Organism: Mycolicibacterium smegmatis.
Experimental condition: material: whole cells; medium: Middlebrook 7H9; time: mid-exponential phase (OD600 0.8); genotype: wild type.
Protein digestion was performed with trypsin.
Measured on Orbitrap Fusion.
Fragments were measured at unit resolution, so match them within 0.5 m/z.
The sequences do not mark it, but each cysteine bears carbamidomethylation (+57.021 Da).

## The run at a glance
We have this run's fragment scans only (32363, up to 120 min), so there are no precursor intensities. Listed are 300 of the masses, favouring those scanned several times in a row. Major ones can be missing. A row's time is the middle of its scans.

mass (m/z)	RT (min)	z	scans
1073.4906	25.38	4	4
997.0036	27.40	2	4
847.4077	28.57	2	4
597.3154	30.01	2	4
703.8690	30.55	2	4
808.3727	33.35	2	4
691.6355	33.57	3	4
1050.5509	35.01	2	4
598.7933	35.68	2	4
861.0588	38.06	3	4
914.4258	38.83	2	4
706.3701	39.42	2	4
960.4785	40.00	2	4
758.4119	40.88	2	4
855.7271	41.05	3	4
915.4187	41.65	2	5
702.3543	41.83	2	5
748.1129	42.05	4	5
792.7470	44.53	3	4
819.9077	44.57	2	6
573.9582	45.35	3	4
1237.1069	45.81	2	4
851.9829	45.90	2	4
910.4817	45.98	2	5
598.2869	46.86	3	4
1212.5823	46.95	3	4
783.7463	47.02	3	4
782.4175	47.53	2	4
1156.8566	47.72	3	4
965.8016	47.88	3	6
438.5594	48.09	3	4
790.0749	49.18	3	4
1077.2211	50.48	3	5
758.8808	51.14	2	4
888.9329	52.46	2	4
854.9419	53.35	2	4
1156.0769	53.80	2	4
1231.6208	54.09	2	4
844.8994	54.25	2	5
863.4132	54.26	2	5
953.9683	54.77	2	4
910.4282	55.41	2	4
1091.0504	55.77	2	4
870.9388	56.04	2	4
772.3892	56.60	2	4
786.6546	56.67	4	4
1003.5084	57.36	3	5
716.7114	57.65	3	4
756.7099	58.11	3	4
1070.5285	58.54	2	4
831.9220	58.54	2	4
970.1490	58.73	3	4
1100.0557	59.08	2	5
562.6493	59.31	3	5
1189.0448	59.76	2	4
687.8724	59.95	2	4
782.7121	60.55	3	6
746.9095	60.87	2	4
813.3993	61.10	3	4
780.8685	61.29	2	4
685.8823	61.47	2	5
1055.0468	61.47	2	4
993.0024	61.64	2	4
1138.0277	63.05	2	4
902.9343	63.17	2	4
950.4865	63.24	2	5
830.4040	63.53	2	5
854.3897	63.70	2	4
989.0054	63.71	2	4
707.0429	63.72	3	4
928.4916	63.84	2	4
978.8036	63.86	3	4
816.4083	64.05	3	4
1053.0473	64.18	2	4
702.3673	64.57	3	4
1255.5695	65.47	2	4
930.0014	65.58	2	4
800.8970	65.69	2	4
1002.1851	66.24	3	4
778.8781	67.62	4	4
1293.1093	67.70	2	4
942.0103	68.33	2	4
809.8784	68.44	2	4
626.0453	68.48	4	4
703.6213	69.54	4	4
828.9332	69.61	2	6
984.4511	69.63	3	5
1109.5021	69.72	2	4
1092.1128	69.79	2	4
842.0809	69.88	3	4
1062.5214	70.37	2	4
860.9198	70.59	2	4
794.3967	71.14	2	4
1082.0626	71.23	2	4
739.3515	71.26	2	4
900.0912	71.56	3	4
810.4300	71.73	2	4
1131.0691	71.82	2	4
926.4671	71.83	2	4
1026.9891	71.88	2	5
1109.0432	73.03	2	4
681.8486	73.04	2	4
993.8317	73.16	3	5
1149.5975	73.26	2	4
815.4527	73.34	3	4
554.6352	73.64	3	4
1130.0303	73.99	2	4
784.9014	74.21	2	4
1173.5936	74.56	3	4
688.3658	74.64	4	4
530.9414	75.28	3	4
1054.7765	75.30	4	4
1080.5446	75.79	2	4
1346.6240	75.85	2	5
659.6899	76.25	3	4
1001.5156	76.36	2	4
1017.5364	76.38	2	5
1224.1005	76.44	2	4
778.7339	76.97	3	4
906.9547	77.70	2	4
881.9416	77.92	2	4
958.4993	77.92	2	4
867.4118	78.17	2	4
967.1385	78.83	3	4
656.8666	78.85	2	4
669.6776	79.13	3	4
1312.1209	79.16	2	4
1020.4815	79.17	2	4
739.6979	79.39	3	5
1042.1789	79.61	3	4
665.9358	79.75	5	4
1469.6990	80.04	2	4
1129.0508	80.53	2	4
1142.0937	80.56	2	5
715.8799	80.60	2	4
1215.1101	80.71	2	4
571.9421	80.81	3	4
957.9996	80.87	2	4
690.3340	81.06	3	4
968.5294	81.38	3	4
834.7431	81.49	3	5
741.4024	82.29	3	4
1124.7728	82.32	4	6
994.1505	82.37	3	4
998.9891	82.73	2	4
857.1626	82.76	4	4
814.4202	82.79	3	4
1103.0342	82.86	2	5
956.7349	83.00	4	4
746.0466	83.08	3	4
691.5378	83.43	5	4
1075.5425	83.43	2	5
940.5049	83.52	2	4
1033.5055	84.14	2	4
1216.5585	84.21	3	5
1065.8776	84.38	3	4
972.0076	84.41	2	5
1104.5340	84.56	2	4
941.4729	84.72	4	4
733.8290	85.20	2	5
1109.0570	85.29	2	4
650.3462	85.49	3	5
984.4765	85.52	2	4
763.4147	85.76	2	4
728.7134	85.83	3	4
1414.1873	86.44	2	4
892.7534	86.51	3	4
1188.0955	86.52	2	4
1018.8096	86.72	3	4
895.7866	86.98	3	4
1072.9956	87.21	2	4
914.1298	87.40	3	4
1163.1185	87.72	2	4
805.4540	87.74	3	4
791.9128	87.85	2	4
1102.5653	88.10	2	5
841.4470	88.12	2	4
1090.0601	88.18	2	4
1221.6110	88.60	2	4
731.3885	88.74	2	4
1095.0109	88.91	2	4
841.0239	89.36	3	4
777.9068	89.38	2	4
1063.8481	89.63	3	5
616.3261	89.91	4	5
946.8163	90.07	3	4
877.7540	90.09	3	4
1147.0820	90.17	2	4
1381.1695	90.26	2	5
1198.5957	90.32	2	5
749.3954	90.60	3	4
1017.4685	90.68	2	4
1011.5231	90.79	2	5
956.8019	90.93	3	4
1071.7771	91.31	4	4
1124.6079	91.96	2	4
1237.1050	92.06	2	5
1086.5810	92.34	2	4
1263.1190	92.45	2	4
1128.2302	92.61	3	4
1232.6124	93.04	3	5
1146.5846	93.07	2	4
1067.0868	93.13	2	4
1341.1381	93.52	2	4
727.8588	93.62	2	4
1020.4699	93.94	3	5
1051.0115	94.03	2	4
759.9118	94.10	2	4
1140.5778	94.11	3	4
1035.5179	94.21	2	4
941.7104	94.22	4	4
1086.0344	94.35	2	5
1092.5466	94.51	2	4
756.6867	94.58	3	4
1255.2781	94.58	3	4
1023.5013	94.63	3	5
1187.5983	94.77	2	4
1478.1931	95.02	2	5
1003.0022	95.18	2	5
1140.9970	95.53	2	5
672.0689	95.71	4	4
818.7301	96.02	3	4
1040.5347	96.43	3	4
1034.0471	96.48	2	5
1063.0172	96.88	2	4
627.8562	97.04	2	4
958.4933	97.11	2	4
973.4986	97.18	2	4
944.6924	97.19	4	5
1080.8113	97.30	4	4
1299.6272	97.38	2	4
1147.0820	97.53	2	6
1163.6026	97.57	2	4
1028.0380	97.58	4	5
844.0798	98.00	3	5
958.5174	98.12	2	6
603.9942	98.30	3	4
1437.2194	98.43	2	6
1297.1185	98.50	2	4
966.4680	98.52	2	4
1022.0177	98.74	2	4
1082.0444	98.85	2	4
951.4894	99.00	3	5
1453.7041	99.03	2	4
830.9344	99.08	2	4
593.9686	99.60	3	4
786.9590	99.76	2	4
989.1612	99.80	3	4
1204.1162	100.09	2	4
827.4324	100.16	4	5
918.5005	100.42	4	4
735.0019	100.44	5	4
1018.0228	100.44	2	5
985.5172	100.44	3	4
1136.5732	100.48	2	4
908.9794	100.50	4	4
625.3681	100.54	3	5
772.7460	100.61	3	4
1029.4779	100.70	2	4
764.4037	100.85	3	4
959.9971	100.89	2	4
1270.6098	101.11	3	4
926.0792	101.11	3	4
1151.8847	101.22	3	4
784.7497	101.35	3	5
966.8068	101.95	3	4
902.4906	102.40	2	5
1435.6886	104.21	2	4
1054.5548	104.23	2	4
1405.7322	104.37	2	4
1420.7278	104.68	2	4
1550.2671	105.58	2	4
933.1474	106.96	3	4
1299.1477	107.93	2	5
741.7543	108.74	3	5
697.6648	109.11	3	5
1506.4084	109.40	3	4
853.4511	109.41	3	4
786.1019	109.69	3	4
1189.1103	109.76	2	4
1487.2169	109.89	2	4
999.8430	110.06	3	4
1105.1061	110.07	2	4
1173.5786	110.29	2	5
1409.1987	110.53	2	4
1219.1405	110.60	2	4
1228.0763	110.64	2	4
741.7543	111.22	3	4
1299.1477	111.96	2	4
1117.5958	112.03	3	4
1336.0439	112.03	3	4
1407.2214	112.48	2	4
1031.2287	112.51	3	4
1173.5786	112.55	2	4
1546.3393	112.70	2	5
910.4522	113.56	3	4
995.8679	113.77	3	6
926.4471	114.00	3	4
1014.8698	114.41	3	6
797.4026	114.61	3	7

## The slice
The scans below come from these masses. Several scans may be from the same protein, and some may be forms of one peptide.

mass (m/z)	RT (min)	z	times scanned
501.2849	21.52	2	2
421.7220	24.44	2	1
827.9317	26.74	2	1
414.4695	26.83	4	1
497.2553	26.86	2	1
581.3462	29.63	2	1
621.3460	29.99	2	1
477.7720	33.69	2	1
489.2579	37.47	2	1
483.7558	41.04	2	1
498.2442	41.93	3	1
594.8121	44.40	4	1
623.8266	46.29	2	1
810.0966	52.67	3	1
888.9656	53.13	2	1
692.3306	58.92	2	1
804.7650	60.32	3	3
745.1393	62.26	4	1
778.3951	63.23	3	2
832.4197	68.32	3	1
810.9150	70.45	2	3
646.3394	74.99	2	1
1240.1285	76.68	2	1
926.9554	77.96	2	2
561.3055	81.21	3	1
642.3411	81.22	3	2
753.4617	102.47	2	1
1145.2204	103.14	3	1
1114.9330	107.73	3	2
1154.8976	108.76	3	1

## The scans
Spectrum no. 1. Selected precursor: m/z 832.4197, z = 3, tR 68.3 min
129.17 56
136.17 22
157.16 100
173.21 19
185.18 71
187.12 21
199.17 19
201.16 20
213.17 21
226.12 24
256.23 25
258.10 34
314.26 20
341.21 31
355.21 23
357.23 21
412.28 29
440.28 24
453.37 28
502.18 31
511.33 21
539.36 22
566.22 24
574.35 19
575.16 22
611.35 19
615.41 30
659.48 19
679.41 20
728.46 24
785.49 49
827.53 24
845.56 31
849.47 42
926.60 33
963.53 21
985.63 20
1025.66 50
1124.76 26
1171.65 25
Sequence: AIENPKDHLELGESLGLIDM(ox)ER (fairly confident)
Protein: Serine--tRNA ligase (serS, A0R638)
Fragment assignments:
a2 or y1-H2O	157.16
b2	185.18
y3(2+)	226.12
b3	314.26
b12(3+)	440.28
b8(2+)	453.37
y4	566.22
b10(2+)	574.35
b12(2+)	659.48
y5	679.41
y19(3+)	728.46
y7	849.47
y18-H2O(2+)	1025.66

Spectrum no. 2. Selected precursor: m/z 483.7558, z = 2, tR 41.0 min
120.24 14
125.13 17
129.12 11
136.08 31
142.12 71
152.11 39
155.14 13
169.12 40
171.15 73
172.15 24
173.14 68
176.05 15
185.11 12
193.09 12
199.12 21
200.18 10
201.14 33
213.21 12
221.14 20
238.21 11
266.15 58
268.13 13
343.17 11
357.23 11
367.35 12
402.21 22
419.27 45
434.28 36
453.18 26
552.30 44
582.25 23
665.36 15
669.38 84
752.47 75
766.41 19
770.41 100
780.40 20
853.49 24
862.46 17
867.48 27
Sequence: VPTSYPFR (confident)
Protein: 4-aminobutyrate aminotransferase (gabT, I7FWM6)
Fragment assignments:
F immonium	120.24
Y immonium	136.08
a2	169.12
a4	357.23
y3-NH3	402.21
y3	419.27
y7(2+)	434.28
y4	582.25
y5	669.38
y6	770.41
y7	867.48

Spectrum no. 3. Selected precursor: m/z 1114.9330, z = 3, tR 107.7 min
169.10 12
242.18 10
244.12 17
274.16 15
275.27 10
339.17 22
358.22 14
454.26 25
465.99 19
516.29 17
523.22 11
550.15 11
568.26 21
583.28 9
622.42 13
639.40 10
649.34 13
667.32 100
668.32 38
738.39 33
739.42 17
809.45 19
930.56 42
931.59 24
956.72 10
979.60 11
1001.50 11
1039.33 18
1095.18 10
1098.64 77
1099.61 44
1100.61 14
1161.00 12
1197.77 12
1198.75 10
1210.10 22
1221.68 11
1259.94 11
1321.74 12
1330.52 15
Sequence: QVGADNVAAVVIEPVHGEGGFVVPAPGFLGALQK (fairly confident)
Protein: 4-aminobutyrate aminotransferase (gabT, I7FWM6)
Fragment assignments:
b4-NH3	339.17
b5-NH3	454.26
y9(2+)	465.99
y5	516.29
y11(2+)	550.15
b6-NH3	568.26
b7-NH3	667.32
b7-NH3 isotope	668.32
b8-NH3	738.39
b8-NH3 isotope	739.42
b9-NH3	809.45
y9	930.56
y9 isotope	931.59
y10	1001.50
y21(2+) or y32(3+)	1039.33
y11	1098.64
y11 isotope	1099.61
y12	1197.77
y12 isotope	1198.75
y24(2+)	1210.10
y27(2+)	1330.52

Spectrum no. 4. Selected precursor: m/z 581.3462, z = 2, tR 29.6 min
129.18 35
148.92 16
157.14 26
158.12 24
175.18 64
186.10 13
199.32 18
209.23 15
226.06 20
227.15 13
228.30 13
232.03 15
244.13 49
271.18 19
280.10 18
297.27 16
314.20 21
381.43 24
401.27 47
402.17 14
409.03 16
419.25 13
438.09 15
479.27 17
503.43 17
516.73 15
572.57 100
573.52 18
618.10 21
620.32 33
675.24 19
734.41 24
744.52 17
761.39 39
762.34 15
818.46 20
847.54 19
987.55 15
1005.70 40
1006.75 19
Sequence: RPAHAIDLLR (confident)
Protein: ATPase (MSMEG_3596, A0QYB1)
Fragment assignments:
a1	129.18
y1-H2O	157.14
y1	175.18
a2	226.06
y2-NH3	271.18
a3	297.27
b7(2+)	381.43
y3	401.27
y3 isotope	402.17
y7(2+)	419.25
y9(2+)	503.43
precursor-H2O(2+)	572.57
b7-NH3	744.52
b7	761.39
b7 isotope	762.34
b9	987.55
y9	1005.70
y9 isotope	1006.75

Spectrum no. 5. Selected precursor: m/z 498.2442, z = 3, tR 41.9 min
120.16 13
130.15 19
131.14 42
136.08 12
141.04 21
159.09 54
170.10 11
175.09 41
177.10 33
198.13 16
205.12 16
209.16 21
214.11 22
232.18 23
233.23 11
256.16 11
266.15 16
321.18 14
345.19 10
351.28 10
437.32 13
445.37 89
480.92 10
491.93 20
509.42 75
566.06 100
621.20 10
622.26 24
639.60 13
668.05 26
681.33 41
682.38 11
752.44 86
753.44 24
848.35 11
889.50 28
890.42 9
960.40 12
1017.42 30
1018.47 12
Sequence: GTGFLGAHADEVYR (confident)
Protein: Serine--tRNA ligase (serS, A0R638)
Fragment assignments:
F immonium	120.16
a2	131.14
Y immonium	136.08
b2-H2O	141.04
b2	159.09
y1	175.09
b3-H2O	198.13
y2-NH3 or y8(3+)	321.18
b4-H2O	345.19
y3	437.32
y7(2+)	445.37
y8(2+)	480.92
y9(2+)	509.42
y10(2+) or y4	566.06
y11(2+)	639.60
y12(2+)	668.05
y5	681.33
y5 isotope	682.38
y6	752.44
y6 isotope	753.44
y7	889.50
y7 isotope	890.42
y8	960.40
y9	1017.42
y9 isotope	1018.47

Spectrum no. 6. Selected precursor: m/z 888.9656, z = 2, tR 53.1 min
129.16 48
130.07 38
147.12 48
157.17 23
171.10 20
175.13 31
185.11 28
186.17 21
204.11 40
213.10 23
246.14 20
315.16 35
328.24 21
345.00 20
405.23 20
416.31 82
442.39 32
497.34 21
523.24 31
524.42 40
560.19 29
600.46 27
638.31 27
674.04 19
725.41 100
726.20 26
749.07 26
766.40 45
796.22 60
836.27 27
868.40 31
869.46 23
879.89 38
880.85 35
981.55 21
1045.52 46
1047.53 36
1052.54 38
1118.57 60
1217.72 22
Sequence: RTALFNSGAEAVENAVK (fairly confident)
Protein: 4-aminobutyrate aminotransferase (gabT, I7FWM6)
Fragment assignments:
a1	129.16
y1	147.12
y2	246.14
b4	442.39
b10(2+)	524.42
y5	560.19
b12-H2O(2+)	600.46
b13(2+)	674.04
b15(2+)	766.40
precursor-H2O(2+)	879.89
b10	1047.53
b11	1118.57
b12	1217.72

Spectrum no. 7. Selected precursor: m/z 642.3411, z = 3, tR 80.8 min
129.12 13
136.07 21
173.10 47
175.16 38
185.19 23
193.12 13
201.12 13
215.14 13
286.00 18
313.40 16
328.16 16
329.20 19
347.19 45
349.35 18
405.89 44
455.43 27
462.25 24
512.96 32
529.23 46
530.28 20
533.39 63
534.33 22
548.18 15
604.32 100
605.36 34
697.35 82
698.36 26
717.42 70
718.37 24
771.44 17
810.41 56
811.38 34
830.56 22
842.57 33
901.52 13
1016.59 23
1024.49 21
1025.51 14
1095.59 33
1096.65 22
Sequence: ARGEDPALVDALLAADTAR (confident)
Protein: Serine--tRNA ligase (serS, A0R638)
Fragment assignments:
y1	175.16
y3-H2O	329.20
y3	347.19
b7(2+)	349.35
b8(2+)	405.89
b9(2+)	455.43
y4	462.25
b10(2+)	512.96
b5	529.23
b5 isotope	530.28
y5	533.39
y5 isotope	534.33
b11(2+)	548.18
y6	604.32
y6 isotope	605.36
b7	697.35
b7 isotope	698.36
y7	717.42
y7 isotope	718.37
b8	810.41
b8 isotope	811.38
y8	830.56
y9	901.52
y10	1016.59
b10	1024.49
b10 isotope	1025.51
b11	1095.59
b11 isotope	1096.65

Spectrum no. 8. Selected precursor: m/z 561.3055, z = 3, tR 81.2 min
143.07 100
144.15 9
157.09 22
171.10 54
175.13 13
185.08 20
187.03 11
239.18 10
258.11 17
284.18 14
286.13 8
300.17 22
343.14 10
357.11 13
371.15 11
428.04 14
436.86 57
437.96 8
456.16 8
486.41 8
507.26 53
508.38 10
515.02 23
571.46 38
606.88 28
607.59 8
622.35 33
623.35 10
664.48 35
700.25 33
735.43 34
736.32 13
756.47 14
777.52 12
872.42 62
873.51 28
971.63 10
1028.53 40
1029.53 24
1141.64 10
Sequence: AVLADALGVHLDGFQR (confident)
Protein: Phosphoglycerate mutase family protein (MSMEG_4193, A0QZY4)
Fragment assignments:
a2	143.07
y1-H2O	157.09
b2	171.10
y1	175.13
b3	284.18
y2-NH3	286.13
y7(2+)	436.86
y8(2+)	486.41
y4	507.26
y4 isotope	508.38
y9(2+)	515.02
y10(2+)	571.46
y11(2+)	606.88
y5	622.35
y5 isotope	623.35
y12(2+)	664.48
y13(2+)	700.25
y6	735.43
y6 isotope	736.32
y14(2+)	756.47
y7	872.42
y7 isotope	873.51
y8	971.63
y9	1028.53
y9 isotope	1029.53
y10	1141.64

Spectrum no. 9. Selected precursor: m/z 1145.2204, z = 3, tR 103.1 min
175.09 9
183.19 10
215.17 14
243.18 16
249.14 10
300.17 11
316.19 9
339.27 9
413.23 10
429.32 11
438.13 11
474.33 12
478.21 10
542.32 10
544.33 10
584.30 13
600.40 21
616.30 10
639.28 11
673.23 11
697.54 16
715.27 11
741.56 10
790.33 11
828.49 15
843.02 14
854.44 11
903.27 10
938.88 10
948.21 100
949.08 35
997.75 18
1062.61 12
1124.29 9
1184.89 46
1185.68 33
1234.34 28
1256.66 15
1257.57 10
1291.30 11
Sequence: LEADDM(ox)YLVGTSEVPLAGYHADEILDLSAGPR (confident)
Protein: Serine--tRNA ligase (serS, A0R638)
Fragment assignments:
y1	175.09
a2	215.17
b2	243.18
b4	429.32
b5	544.33
y6	600.40
b6-H2O	673.23
y7	715.27
y23(3+)	790.33
y8	828.49
y16(2+)	843.02
b7	854.44
y18(2+)	948.21
y19(2+)	997.75
y23(2+)	1184.89
y11	1185.68
y24(2+)	1234.34
y12	1256.66
y12 isotope	1257.57

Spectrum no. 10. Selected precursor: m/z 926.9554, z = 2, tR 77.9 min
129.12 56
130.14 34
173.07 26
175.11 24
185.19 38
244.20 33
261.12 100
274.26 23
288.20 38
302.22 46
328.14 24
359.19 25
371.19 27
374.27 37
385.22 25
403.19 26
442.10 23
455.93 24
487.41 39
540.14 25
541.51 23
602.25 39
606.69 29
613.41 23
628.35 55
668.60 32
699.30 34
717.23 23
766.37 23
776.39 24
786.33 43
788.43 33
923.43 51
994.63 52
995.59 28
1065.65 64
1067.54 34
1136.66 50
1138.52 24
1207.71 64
Sequence: DGETDGAAAAAHALDLINK (confident)
Protein: 4-aminobutyrate aminotransferase (gabT, I7FWM6)
Fragment assignments:
y1-H2O	129.12
b2	173.07
y2	261.12
a3	274.26
b3	302.22
y3	374.27
b4-H2O	385.22
b4	403.19
y4	487.41
y5	602.25
b7-H2O	628.35
y14(2+)	668.60
b8-H2O	699.30
b8	717.23
y16(2+)	776.39
y7	786.33
b9	788.43
y8	923.43
y9	994.63
y9 isotope	995.59
y10	1065.65
b12	1067.54
y11	1136.66
b13	1138.52
y12	1207.71

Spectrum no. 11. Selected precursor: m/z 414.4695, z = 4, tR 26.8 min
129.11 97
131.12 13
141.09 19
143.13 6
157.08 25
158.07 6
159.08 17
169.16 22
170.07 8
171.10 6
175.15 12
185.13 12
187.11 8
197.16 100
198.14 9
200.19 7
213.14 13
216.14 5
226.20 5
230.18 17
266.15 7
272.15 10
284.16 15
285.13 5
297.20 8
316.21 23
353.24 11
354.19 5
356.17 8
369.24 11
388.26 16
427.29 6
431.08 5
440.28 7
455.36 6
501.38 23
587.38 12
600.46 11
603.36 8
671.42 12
Sequence: RQAVVVFDHAYHGR (confident)
Protein: 4-aminobutyrate aminotransferase (gabT, I7FWM6)
Fragment assignments:
a1	129.11
b2(2+)	143.13
y1-H2O	157.08
y1	175.15
y3(2+)	185.13
b3	356.17
y3	369.24
a4	427.29
b4	455.36
y5	603.36

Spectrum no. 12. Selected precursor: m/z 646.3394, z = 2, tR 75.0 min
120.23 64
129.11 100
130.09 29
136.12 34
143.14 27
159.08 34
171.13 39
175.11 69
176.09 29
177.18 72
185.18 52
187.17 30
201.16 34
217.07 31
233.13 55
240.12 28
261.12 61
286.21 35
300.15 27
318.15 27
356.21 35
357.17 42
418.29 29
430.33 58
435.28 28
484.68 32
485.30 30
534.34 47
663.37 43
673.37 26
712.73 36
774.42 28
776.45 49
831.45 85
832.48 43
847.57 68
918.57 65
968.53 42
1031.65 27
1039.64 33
Sequence: EMLAAIEVPYR (confident)
Protein: Serine--tRNA ligase (serS, A0R638)
Fragment assignments:
Y immonium	136.12
y1	175.11
a2	233.13
b2	261.12
b3-H2O	356.21
y3-NH3	418.29
y3	435.28
y4	534.34
y5	663.37
y6	776.45
y7	847.57
y8	918.57
y9	1031.65

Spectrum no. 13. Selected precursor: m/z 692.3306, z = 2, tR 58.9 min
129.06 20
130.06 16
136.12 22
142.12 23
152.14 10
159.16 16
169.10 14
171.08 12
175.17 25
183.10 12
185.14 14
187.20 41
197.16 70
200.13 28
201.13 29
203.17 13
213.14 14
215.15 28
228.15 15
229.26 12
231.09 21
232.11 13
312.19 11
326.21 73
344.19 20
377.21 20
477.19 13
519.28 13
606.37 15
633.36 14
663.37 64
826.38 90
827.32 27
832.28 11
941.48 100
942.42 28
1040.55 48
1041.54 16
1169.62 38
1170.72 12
Sequence: LTEVDYGSWTGR (confident)
Protein: Phosphoglycerate mutase family protein (MSMEG_4193, A0QZY4)
Fragment assignments:
Y immonium	136.12
W immonium	159.16
y1	175.17
a2	187.20
b2-H2O	197.16
b2	215.15
b3-H2O	326.21
b3	344.19
y4	519.28
y5	606.37
y6	663.37
y7	826.38
y7 isotope	827.32
y8	941.48
y8 isotope	942.42
y9	1040.55
y9 isotope	1041.54
y10	1169.62
y10 isotope	1170.72

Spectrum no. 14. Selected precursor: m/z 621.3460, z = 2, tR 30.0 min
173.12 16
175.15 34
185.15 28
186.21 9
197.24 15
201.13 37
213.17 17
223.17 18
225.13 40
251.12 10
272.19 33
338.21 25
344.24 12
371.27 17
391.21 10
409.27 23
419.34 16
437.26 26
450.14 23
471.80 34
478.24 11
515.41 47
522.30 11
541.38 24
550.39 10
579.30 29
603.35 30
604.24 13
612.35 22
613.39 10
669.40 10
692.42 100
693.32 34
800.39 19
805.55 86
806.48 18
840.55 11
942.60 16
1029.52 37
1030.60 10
Sequence: VLSHIIESSTR (confident)
Protein: EcsC protein family protein (MSMEG_5048, A0R2B0)
Fragment assignments:
y1	175.15
a2	185.15
b2	213.17
a3	272.19
a4	409.27
b4-H2O	419.34
b4	437.26
y4	450.14
y8(2+)	471.80
y9(2+)	515.41
a5	522.30
b5	550.39
y5	579.30
precursor-H2O(2+)	612.35
y6	692.42
y6 isotope	693.32
y7	805.55
y7 isotope	806.48
y8	942.60
y9	1029.52
y9 isotope	1030.60

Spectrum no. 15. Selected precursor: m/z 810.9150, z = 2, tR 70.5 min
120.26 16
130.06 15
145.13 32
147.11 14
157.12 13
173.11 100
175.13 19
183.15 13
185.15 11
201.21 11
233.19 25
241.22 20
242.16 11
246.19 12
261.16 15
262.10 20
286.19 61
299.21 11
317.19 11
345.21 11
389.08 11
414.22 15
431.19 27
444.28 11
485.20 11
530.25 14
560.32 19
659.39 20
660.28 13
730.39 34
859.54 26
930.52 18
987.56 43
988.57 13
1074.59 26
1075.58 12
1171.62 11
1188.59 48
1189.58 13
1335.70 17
Relative to scan 6, this peptide measures about 156.10 Da lighter. The peaks in common include scan 6's y1, y2 and y5. Moved by the same mass: that scan's b4 to 286.19 (b3 here).
Sequence: TALFNSGAEAVENAVK (confident)
Protein: 4-aminobutyrate aminotransferase (gabT, I7FWM6)
Fragment assignments:
F immonium	120.26
y1-NH3	130.06
a2	145.13
y1	147.11
b2	173.11
y2	246.19
b3	286.19
y3-H2O	299.21
y3	317.19
y4-NH3	414.22
y4	431.19
b5-NH3	530.25
y5	560.32
y6	659.39
y7	730.39
y8	859.54
y9	930.52
y10	987.56
y10 isotope	988.57
y11	1074.59
y11 isotope	1075.58
y12-NH3	1171.62
y12	1188.59
y12 isotope	1189.58
y13	1335.70

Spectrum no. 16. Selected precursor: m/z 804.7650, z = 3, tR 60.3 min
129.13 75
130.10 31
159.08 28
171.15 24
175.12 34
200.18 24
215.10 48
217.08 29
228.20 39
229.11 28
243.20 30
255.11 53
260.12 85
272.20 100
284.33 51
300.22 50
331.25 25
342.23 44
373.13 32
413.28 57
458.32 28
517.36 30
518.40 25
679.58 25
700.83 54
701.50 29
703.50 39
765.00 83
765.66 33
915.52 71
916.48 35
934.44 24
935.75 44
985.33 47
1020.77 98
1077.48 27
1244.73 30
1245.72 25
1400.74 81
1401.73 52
Sequence: GAMIAVELVKPGTTEPDADLTKR (confident)
Protein: 4-aminobutyrate aminotransferase (gabT, I7FWM6)
Fragment assignments:
b2	129.13
y1	175.12
b3	260.12
b4	373.13
y8(2+)	458.32
y4	517.36
y13(2+)	700.83
y6	703.50
y14(2+)	765.00
y8	915.52
y8 isotope	916.48
y17(2+)	935.75
y18(2+)	985.33
y19(2+)	1020.77
y20(2+)	1077.48
y13	1400.74
y13 isotope	1401.73

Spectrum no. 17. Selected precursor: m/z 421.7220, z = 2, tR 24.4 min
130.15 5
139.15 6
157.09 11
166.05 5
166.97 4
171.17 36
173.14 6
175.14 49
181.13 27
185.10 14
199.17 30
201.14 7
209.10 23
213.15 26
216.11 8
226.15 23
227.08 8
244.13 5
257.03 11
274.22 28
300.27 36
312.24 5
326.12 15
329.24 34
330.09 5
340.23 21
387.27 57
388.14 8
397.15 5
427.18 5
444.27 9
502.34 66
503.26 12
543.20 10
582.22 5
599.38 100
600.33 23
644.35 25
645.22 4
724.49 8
Sequence: ENPDIVR (confident)
Protein: Serine--tRNA ligase (serS, A0R638)
Fragment assignments:
y1-H2O	157.09
y1	175.14
a2	216.11
b2-H2O	226.15
b2	244.13
y2	274.22
y5(2+)	300.27
y3	387.27
y3 isotope	388.14
y4	502.34
y4 isotope	503.26
y5	599.38
y5 isotope	600.33

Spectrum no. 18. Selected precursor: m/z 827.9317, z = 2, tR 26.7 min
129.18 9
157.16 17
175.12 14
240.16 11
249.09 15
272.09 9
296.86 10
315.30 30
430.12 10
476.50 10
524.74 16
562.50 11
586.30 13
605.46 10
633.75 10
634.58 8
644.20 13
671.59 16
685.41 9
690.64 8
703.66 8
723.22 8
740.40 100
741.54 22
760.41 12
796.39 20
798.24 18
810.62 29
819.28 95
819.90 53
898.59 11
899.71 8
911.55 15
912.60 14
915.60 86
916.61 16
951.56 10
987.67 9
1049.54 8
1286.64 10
Sequence: RQAVVVFDHAYHGR (fairly confident)
Protein: 4-aminobutyrate aminotransferase (gabT, I7FWM6)
Fragment assignments:
a1	129.18
y1-H2O	157.16
y1	175.12
b10(2+)	562.50
y5-NH3	586.30
y6-NH3	723.22
y6	740.40
y6 isotope	741.54
precursor-H2O(2+)	819.28
precursor-NH3(2+)	819.90
b8-NH3	898.59
b8-NH3 isotope	899.71
b8	915.60
b8 isotope	916.61
b11	1286.64

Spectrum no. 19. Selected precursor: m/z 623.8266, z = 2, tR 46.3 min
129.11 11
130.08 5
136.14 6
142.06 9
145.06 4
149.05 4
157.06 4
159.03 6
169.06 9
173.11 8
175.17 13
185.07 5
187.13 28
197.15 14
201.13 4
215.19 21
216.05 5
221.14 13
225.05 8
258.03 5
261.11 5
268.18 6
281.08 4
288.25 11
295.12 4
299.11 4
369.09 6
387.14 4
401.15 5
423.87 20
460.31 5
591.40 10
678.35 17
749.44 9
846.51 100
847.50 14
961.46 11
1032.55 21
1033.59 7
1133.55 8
Sequence: ITADPASMSVVR (confident)
Protein: Phosphoglycerate mutase family protein (MSMEG_4193, A0QZY4)
Fragment assignments:
y1-H2O	157.06
y1	175.17
a2	187.13
b2-H2O	197.15
b2	215.19
b3-H2O	268.18
b4	401.15
y8(2+)	423.87
y4	460.31
y5	591.40
y6	678.35
y7	749.44
y8	846.51
y8 isotope	847.50
y9	961.46
y10	1032.55
y10 isotope	1033.59
y11	1133.55

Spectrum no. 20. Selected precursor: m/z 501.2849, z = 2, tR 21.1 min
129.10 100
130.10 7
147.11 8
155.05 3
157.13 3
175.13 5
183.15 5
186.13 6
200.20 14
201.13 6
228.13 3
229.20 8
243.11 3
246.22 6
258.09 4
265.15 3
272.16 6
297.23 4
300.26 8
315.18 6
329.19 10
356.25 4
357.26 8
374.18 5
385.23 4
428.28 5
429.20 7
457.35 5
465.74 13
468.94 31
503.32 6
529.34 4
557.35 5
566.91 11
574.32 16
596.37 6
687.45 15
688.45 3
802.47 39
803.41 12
Sequence: AKDLAEQVK (confident)
Protein: Serine--tRNA ligase (serS, A0R638)
Fragment assignments:
y1-H2O	129.10
y1	147.11
b2-NH3	183.15
b2	200.20
y2-H2O	228.13
y2-NH3	229.20
y2	246.22
b3-H2O	297.23
b3	315.18
y3-H2O	356.25
y3-NH3	357.26
y3	374.18
b4	428.28
y8(2+)	465.74
y4	503.32
y5-NH3	557.35
y5	574.32
y6	687.45
y6 isotope	688.45
y7	802.47
y7 isotope	803.41

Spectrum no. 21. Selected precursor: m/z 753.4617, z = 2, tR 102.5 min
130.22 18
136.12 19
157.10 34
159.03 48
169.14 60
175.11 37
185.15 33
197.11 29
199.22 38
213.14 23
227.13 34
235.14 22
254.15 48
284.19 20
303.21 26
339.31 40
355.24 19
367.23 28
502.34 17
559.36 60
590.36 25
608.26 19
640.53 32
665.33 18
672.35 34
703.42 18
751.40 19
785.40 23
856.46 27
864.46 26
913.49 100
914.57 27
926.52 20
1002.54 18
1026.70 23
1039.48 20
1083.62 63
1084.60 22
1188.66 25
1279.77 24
Sequence: LLPVGIGALIGGVGNR (confident)
Protein: EcsC protein family protein (MSMEG_5048, A0R2B0)
Fragment assignments:
y1-H2O	157.10
y1	175.11
a2	199.22
b2	227.13
y5	502.34
y6	559.36
y14(2+)	640.53
y7	672.35
b8-H2O	703.42
y8	785.40
y9	856.46
y10	913.49
y10 isotope	914.57
y11	1026.70
y12	1083.62
y12 isotope	1084.60
y14	1279.77

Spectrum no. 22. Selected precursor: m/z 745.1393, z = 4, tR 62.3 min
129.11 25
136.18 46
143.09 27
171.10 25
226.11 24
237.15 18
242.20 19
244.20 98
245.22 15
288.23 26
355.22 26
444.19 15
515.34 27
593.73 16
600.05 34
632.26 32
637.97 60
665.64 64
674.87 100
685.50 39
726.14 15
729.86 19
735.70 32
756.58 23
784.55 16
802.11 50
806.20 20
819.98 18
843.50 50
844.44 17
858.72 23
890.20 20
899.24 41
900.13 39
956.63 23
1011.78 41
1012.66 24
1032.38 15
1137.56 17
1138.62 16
Sequence: YTELRPFVMHINHTGPQLSAGLAAEPK (confident)
Protein: Phosphoglycerate mutase family protein (MSMEG_4193, A0QZY4)
Fragment assignments:
y1-H2O	129.11
Y immonium	136.18
a2	237.15
y2	244.20
y3-H2O	355.22
y4	444.19
y5	515.34
b15(3+)	600.05
b16(3+)	632.26
b10(2+)	637.97
b17(3+)	674.87
y7	685.50
y8	756.58
b13(2+)	819.98
y9	843.50
y9 isotope	844.44
b15-H2O(2+)	890.20
b15(2+)	899.24
y10	956.63
b17(2+)	1011.78
b9	1137.56
b9 isotope	1138.62

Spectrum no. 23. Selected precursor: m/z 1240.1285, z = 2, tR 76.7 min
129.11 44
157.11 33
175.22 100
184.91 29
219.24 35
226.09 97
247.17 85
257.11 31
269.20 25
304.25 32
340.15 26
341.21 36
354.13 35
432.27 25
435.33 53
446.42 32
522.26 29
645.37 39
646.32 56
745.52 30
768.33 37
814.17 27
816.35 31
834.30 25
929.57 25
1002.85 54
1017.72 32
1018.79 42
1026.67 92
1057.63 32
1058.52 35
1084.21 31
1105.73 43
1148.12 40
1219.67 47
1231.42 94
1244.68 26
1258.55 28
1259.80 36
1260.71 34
Sequence: AIENPKDHLELGESLGLIDMER (fairly confident)
Protein: Serine--tRNA ligase (serS, A0R638)
Fragment assignments:
a2 or y1-H2O	157.11
y1	175.22
y2	304.25
y3	435.33
b7	768.33
y8-NH3	929.57
y18(2+)	1026.67
y20(2+)	1148.12
y11	1219.67
precursor-H2O(2+)	1231.42

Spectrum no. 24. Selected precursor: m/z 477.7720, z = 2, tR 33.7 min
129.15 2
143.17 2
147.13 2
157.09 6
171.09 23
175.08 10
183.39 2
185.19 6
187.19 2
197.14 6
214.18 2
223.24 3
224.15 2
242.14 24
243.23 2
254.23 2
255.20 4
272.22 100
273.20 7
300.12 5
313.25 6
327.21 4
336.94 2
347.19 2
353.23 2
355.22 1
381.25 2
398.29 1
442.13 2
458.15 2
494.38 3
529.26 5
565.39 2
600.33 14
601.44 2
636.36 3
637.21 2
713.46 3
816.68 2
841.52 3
Sequence: LGALAAADPR (confident)
Protein: 4-aminobutyrate aminotransferase (gabT, I7FWM6)
Fragment assignments:
a2	143.17
y1-H2O	157.09
b2	171.09
y1	175.08
a3	214.18
b3	242.14
y2-H2O	254.23
y2-NH3	255.20
y2	272.22
a4	327.21
b4	355.22
y4	458.15
y5	529.26
y6	600.33
y6 isotope	601.44
y7	713.46
y9	841.52

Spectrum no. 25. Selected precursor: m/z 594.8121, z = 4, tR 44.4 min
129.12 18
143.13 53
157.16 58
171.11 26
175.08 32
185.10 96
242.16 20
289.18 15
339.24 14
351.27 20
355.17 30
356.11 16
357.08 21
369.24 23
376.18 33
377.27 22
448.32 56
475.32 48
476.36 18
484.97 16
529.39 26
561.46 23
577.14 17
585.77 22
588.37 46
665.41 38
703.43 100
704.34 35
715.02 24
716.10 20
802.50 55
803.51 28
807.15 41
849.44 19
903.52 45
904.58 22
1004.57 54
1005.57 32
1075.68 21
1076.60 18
Sequence: YRDDNGKPQIAATLNGTLATTR (fairly confident)
Protein: Serine--tRNA ligase (serS, A0R638)
Fragment assignments:
y1-H2O	157.16
y1	175.08
y4	448.32
y5	561.46
b12(2+)	665.41
b6-H2O	703.43
b6-H2O isotope	704.34
b7	849.44

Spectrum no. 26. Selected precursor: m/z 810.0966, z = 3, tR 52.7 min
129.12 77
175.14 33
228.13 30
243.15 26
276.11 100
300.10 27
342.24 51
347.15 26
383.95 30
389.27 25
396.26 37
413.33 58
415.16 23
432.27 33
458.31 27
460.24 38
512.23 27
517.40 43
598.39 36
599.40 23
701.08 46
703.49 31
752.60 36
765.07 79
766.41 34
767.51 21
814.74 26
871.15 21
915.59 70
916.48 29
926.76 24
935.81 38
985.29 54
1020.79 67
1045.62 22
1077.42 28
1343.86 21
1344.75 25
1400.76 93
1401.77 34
Against scan 16, the neutral mass is about 15.99 Da heavier. Shared peaks include scan 16's y8(2+), y13, y13(2+), y14(2+), y17(2+), y18(2+), y19(2+) and y20(2+). Moved by the same mass: that scan's b3 to 276.11, b4 to 389.27.
Sequence: GAM(ox)IAVELVKPGTTEPDADLTKR (confident)
Protein: 4-aminobutyrate aminotransferase (gabT, I7FWM6)
Fragment assignments:
b2	129.12
y1	175.14
b3	276.11
b4	389.27
a5	432.27
y8(2+)	458.31
b5	460.24
y4	517.40
y13(2+)	701.08
y6	703.49
y14(2+)	765.07
y15(2+)	814.74
y16(2+)	871.15
y8	915.59
y8 isotope	916.48
y17-H2O(2+)	926.76
y17(2+)	935.81
y18(2+)	985.29
y19(2+)	1020.79
y20(2+)	1077.42
y13	1400.76
y13 isotope	1401.77

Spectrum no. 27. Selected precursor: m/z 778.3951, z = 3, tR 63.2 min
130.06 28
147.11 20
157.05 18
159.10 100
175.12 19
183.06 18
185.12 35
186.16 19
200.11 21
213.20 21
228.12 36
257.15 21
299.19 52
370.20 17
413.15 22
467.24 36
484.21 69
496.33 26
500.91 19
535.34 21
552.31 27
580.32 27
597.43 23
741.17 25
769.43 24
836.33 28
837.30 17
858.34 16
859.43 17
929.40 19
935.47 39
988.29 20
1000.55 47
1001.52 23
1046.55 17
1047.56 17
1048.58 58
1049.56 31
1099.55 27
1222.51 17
Sequence: ALAAEHGADVLWVACTHGDVIK (fairly confident)
Protein: Phosphoglycerate mutase family protein (MSMEG_4193, A0QZY4)
Fragment assignments:
y1-NH3	130.06
y1	147.11
a2	157.05
W immonium	159.10
b2	185.12
a3	228.12
a4	299.19
y12(3+)	467.24
y9(2+)	500.91
y7	769.43
b9	836.33
b9 isotope	837.30
y8	929.40
b10	935.47
b19(2+)	988.29
y9	1000.55
y9 isotope	1001.52
b11	1048.58
b11 isotope	1049.56
y10	1099.55

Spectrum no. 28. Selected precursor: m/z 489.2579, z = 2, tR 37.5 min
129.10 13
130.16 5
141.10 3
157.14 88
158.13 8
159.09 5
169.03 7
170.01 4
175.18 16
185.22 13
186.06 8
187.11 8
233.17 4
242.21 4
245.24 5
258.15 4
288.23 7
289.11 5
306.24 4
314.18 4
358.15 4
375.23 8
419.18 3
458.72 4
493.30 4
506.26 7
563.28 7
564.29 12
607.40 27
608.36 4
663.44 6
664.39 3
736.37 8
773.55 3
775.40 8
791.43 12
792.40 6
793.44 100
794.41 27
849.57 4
Sequence: AIGETMLSR (confident)
Protein: 4-aminobutyrate aminotransferase (gabT, I7FWM6)
Fragment assignments:
a2	157.14
y1	175.18
b2	185.22
b3	242.21
y3	375.23
y4	506.26
y5	607.40
y5 isotope	608.36
y6	736.37
y7-H2O or a8	775.40
y7	793.44
y7 isotope	794.41

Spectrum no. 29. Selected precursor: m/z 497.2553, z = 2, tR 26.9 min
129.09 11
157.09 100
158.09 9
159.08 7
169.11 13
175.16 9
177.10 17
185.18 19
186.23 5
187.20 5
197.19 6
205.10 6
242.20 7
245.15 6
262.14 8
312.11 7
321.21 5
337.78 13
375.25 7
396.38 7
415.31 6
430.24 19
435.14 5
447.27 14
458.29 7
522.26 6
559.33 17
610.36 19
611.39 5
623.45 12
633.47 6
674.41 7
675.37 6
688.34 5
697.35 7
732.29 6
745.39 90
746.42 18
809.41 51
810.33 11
Compared with scan 28, this peptide measures about 15.99 Da heavier. Shared peaks include that scan's b2, b3, y1 and y3. Moved by the same mass: that scan's y4 to 522.26, y5 to 623.45, y7 to 809.41.
Sequence: AIGETM(ox)LSR (confident)
Protein: 4-aminobutyrate aminotransferase (gabT, I7FWM6)
Fragment assignments:
a2	157.09
y1	175.16
b2	185.18
b3	242.20
y2-NH3	245.15
y2	262.14
y5(2+)	312.11
y3	375.25
y4	522.26
y5	623.45
b7	732.29
y7	809.41
y7 isotope	810.33

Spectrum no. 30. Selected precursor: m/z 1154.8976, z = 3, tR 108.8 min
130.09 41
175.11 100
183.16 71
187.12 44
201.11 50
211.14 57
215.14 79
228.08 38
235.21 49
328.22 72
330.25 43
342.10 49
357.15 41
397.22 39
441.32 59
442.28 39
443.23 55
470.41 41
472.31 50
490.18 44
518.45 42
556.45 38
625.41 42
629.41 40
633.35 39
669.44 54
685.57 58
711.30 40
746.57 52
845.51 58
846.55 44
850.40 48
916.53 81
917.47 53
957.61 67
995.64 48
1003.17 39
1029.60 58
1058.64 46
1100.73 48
Sequence: AEIM(ox)DGPQSGGLGGTYGGNPLACAAALAVIDTIER as its M+1 isotope (fairly confident)
Protein: 4-aminobutyrate aminotransferase (gabT, I7FWM6)
Fragment assignments:
y1	175.11
b2	201.11
b4-H2O	443.23
y4	518.45
y5	633.35
y6	746.57
y7	845.51
y8	916.53
y8 isotope	917.47
y9	1029.60
y10	1100.73

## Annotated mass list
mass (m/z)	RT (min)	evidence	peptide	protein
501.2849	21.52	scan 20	AKDLAEQVK	serS
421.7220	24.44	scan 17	ENPDIVR	serS
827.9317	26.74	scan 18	RQAVVVFDHAYHGR	gabT
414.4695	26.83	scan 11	RQAVVVFDHAYHGR	gabT
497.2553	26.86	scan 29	AIGETM(ox)LSR	gabT
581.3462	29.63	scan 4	RPAHAIDLLR	ATPase (A0QYB1)
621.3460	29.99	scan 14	VLSHIIESSTR	EcsC protein family protein (A0R2B0)
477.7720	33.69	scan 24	LGALAAADPR	gabT
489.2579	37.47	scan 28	AIGETMLSR	gabT
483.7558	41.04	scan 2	VPTSYPFR	gabT
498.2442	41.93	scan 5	GTGFLGAHADEVYR	serS
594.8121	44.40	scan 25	YRDDNGKPQIAATLNGTLATTR	serS
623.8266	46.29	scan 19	ITADPASMSVVR	Phosphoglycerate mutase family protein (A0QZY4)
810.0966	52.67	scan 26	GAM(ox)IAVELVKPGTTEPDADLTKR	gabT
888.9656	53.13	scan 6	RTALFNSGAEAVENAVK	gabT
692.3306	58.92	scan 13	LTEVDYGSWTGR	Phosphoglycerate mutase family protein (A0QZY4)
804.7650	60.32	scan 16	GAMIAVELVKPGTTEPDADLTKR	gabT
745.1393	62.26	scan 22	YTELRPFVMHINHTGPQLSAGLAAEPK	Phosphoglycerate mutase family protein (A0QZY4)
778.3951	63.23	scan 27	ALAAEHGADVLWVACTHGDVIK	Phosphoglycerate mutase family protein (A0QZY4)
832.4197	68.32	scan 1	AIENPKDHLELGESLGLIDM(ox)ER	serS
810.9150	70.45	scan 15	TALFNSGAEAVENAVK	gabT
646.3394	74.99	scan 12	EMLAAIEVPYR	serS
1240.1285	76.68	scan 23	AIENPKDHLELGESLGLIDMER	serS
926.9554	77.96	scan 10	DGETDGAAAAAHALDLINK	gabT
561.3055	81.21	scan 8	AVLADALGVHLDGFQR	Phosphoglycerate mutase family protein (A0QZY4)
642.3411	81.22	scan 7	ARGEDPALVDALLAADTAR	serS
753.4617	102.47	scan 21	LLPVGIGALIGGVGNR	EcsC protein family protein (A0R2B0)
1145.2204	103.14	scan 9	LEADDM(ox)YLVGTSEVPLAGYHADEILDLSAGPR	serS
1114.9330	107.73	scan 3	QVGADNVAAVVIEPVHGEGGFVVPAPGFLGALQK	gabT
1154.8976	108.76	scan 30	AEIM(ox)DGPQSGGLGGTYGGNPLACAAALAVIDTIER as its M+1 isotope	gabT

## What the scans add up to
- Scans 1, 5, 7, 9, 12, 17, 20, 23 and 25: 8 peptides of Serine--tRNA ligase (serS, A0R638). These scans cover residues 9-15, 20-38, 74-82, 129-150, 202-247, 303-313 and 363-384 of its 417 residues.
- Scans 2, 3, 6, 10, 11, 15, 16, 18, 24, 26, 28, 29 and 30: 10 peptides of 4-aminobutyrate aminotransferase (gabT, I7FWM6). These scans cover residues 126-142, 150-163, 191-251, 307-341, 350-368 and 376-398 of its 448 residues.
- Scans 8, 13, 19, 22 and 27: 5 peptides of Phosphoglycerate mutase family protein (MSMEG_4193, A0QZY4). These scans cover residues 80-91 and 137-213 of its 223 residues.
- Scans 14 and 21: 2 peptides of EcsC protein family protein (MSMEG_5048, A0R2B0). These scans cover residues 31-41 and 205-220 of its 253 residues.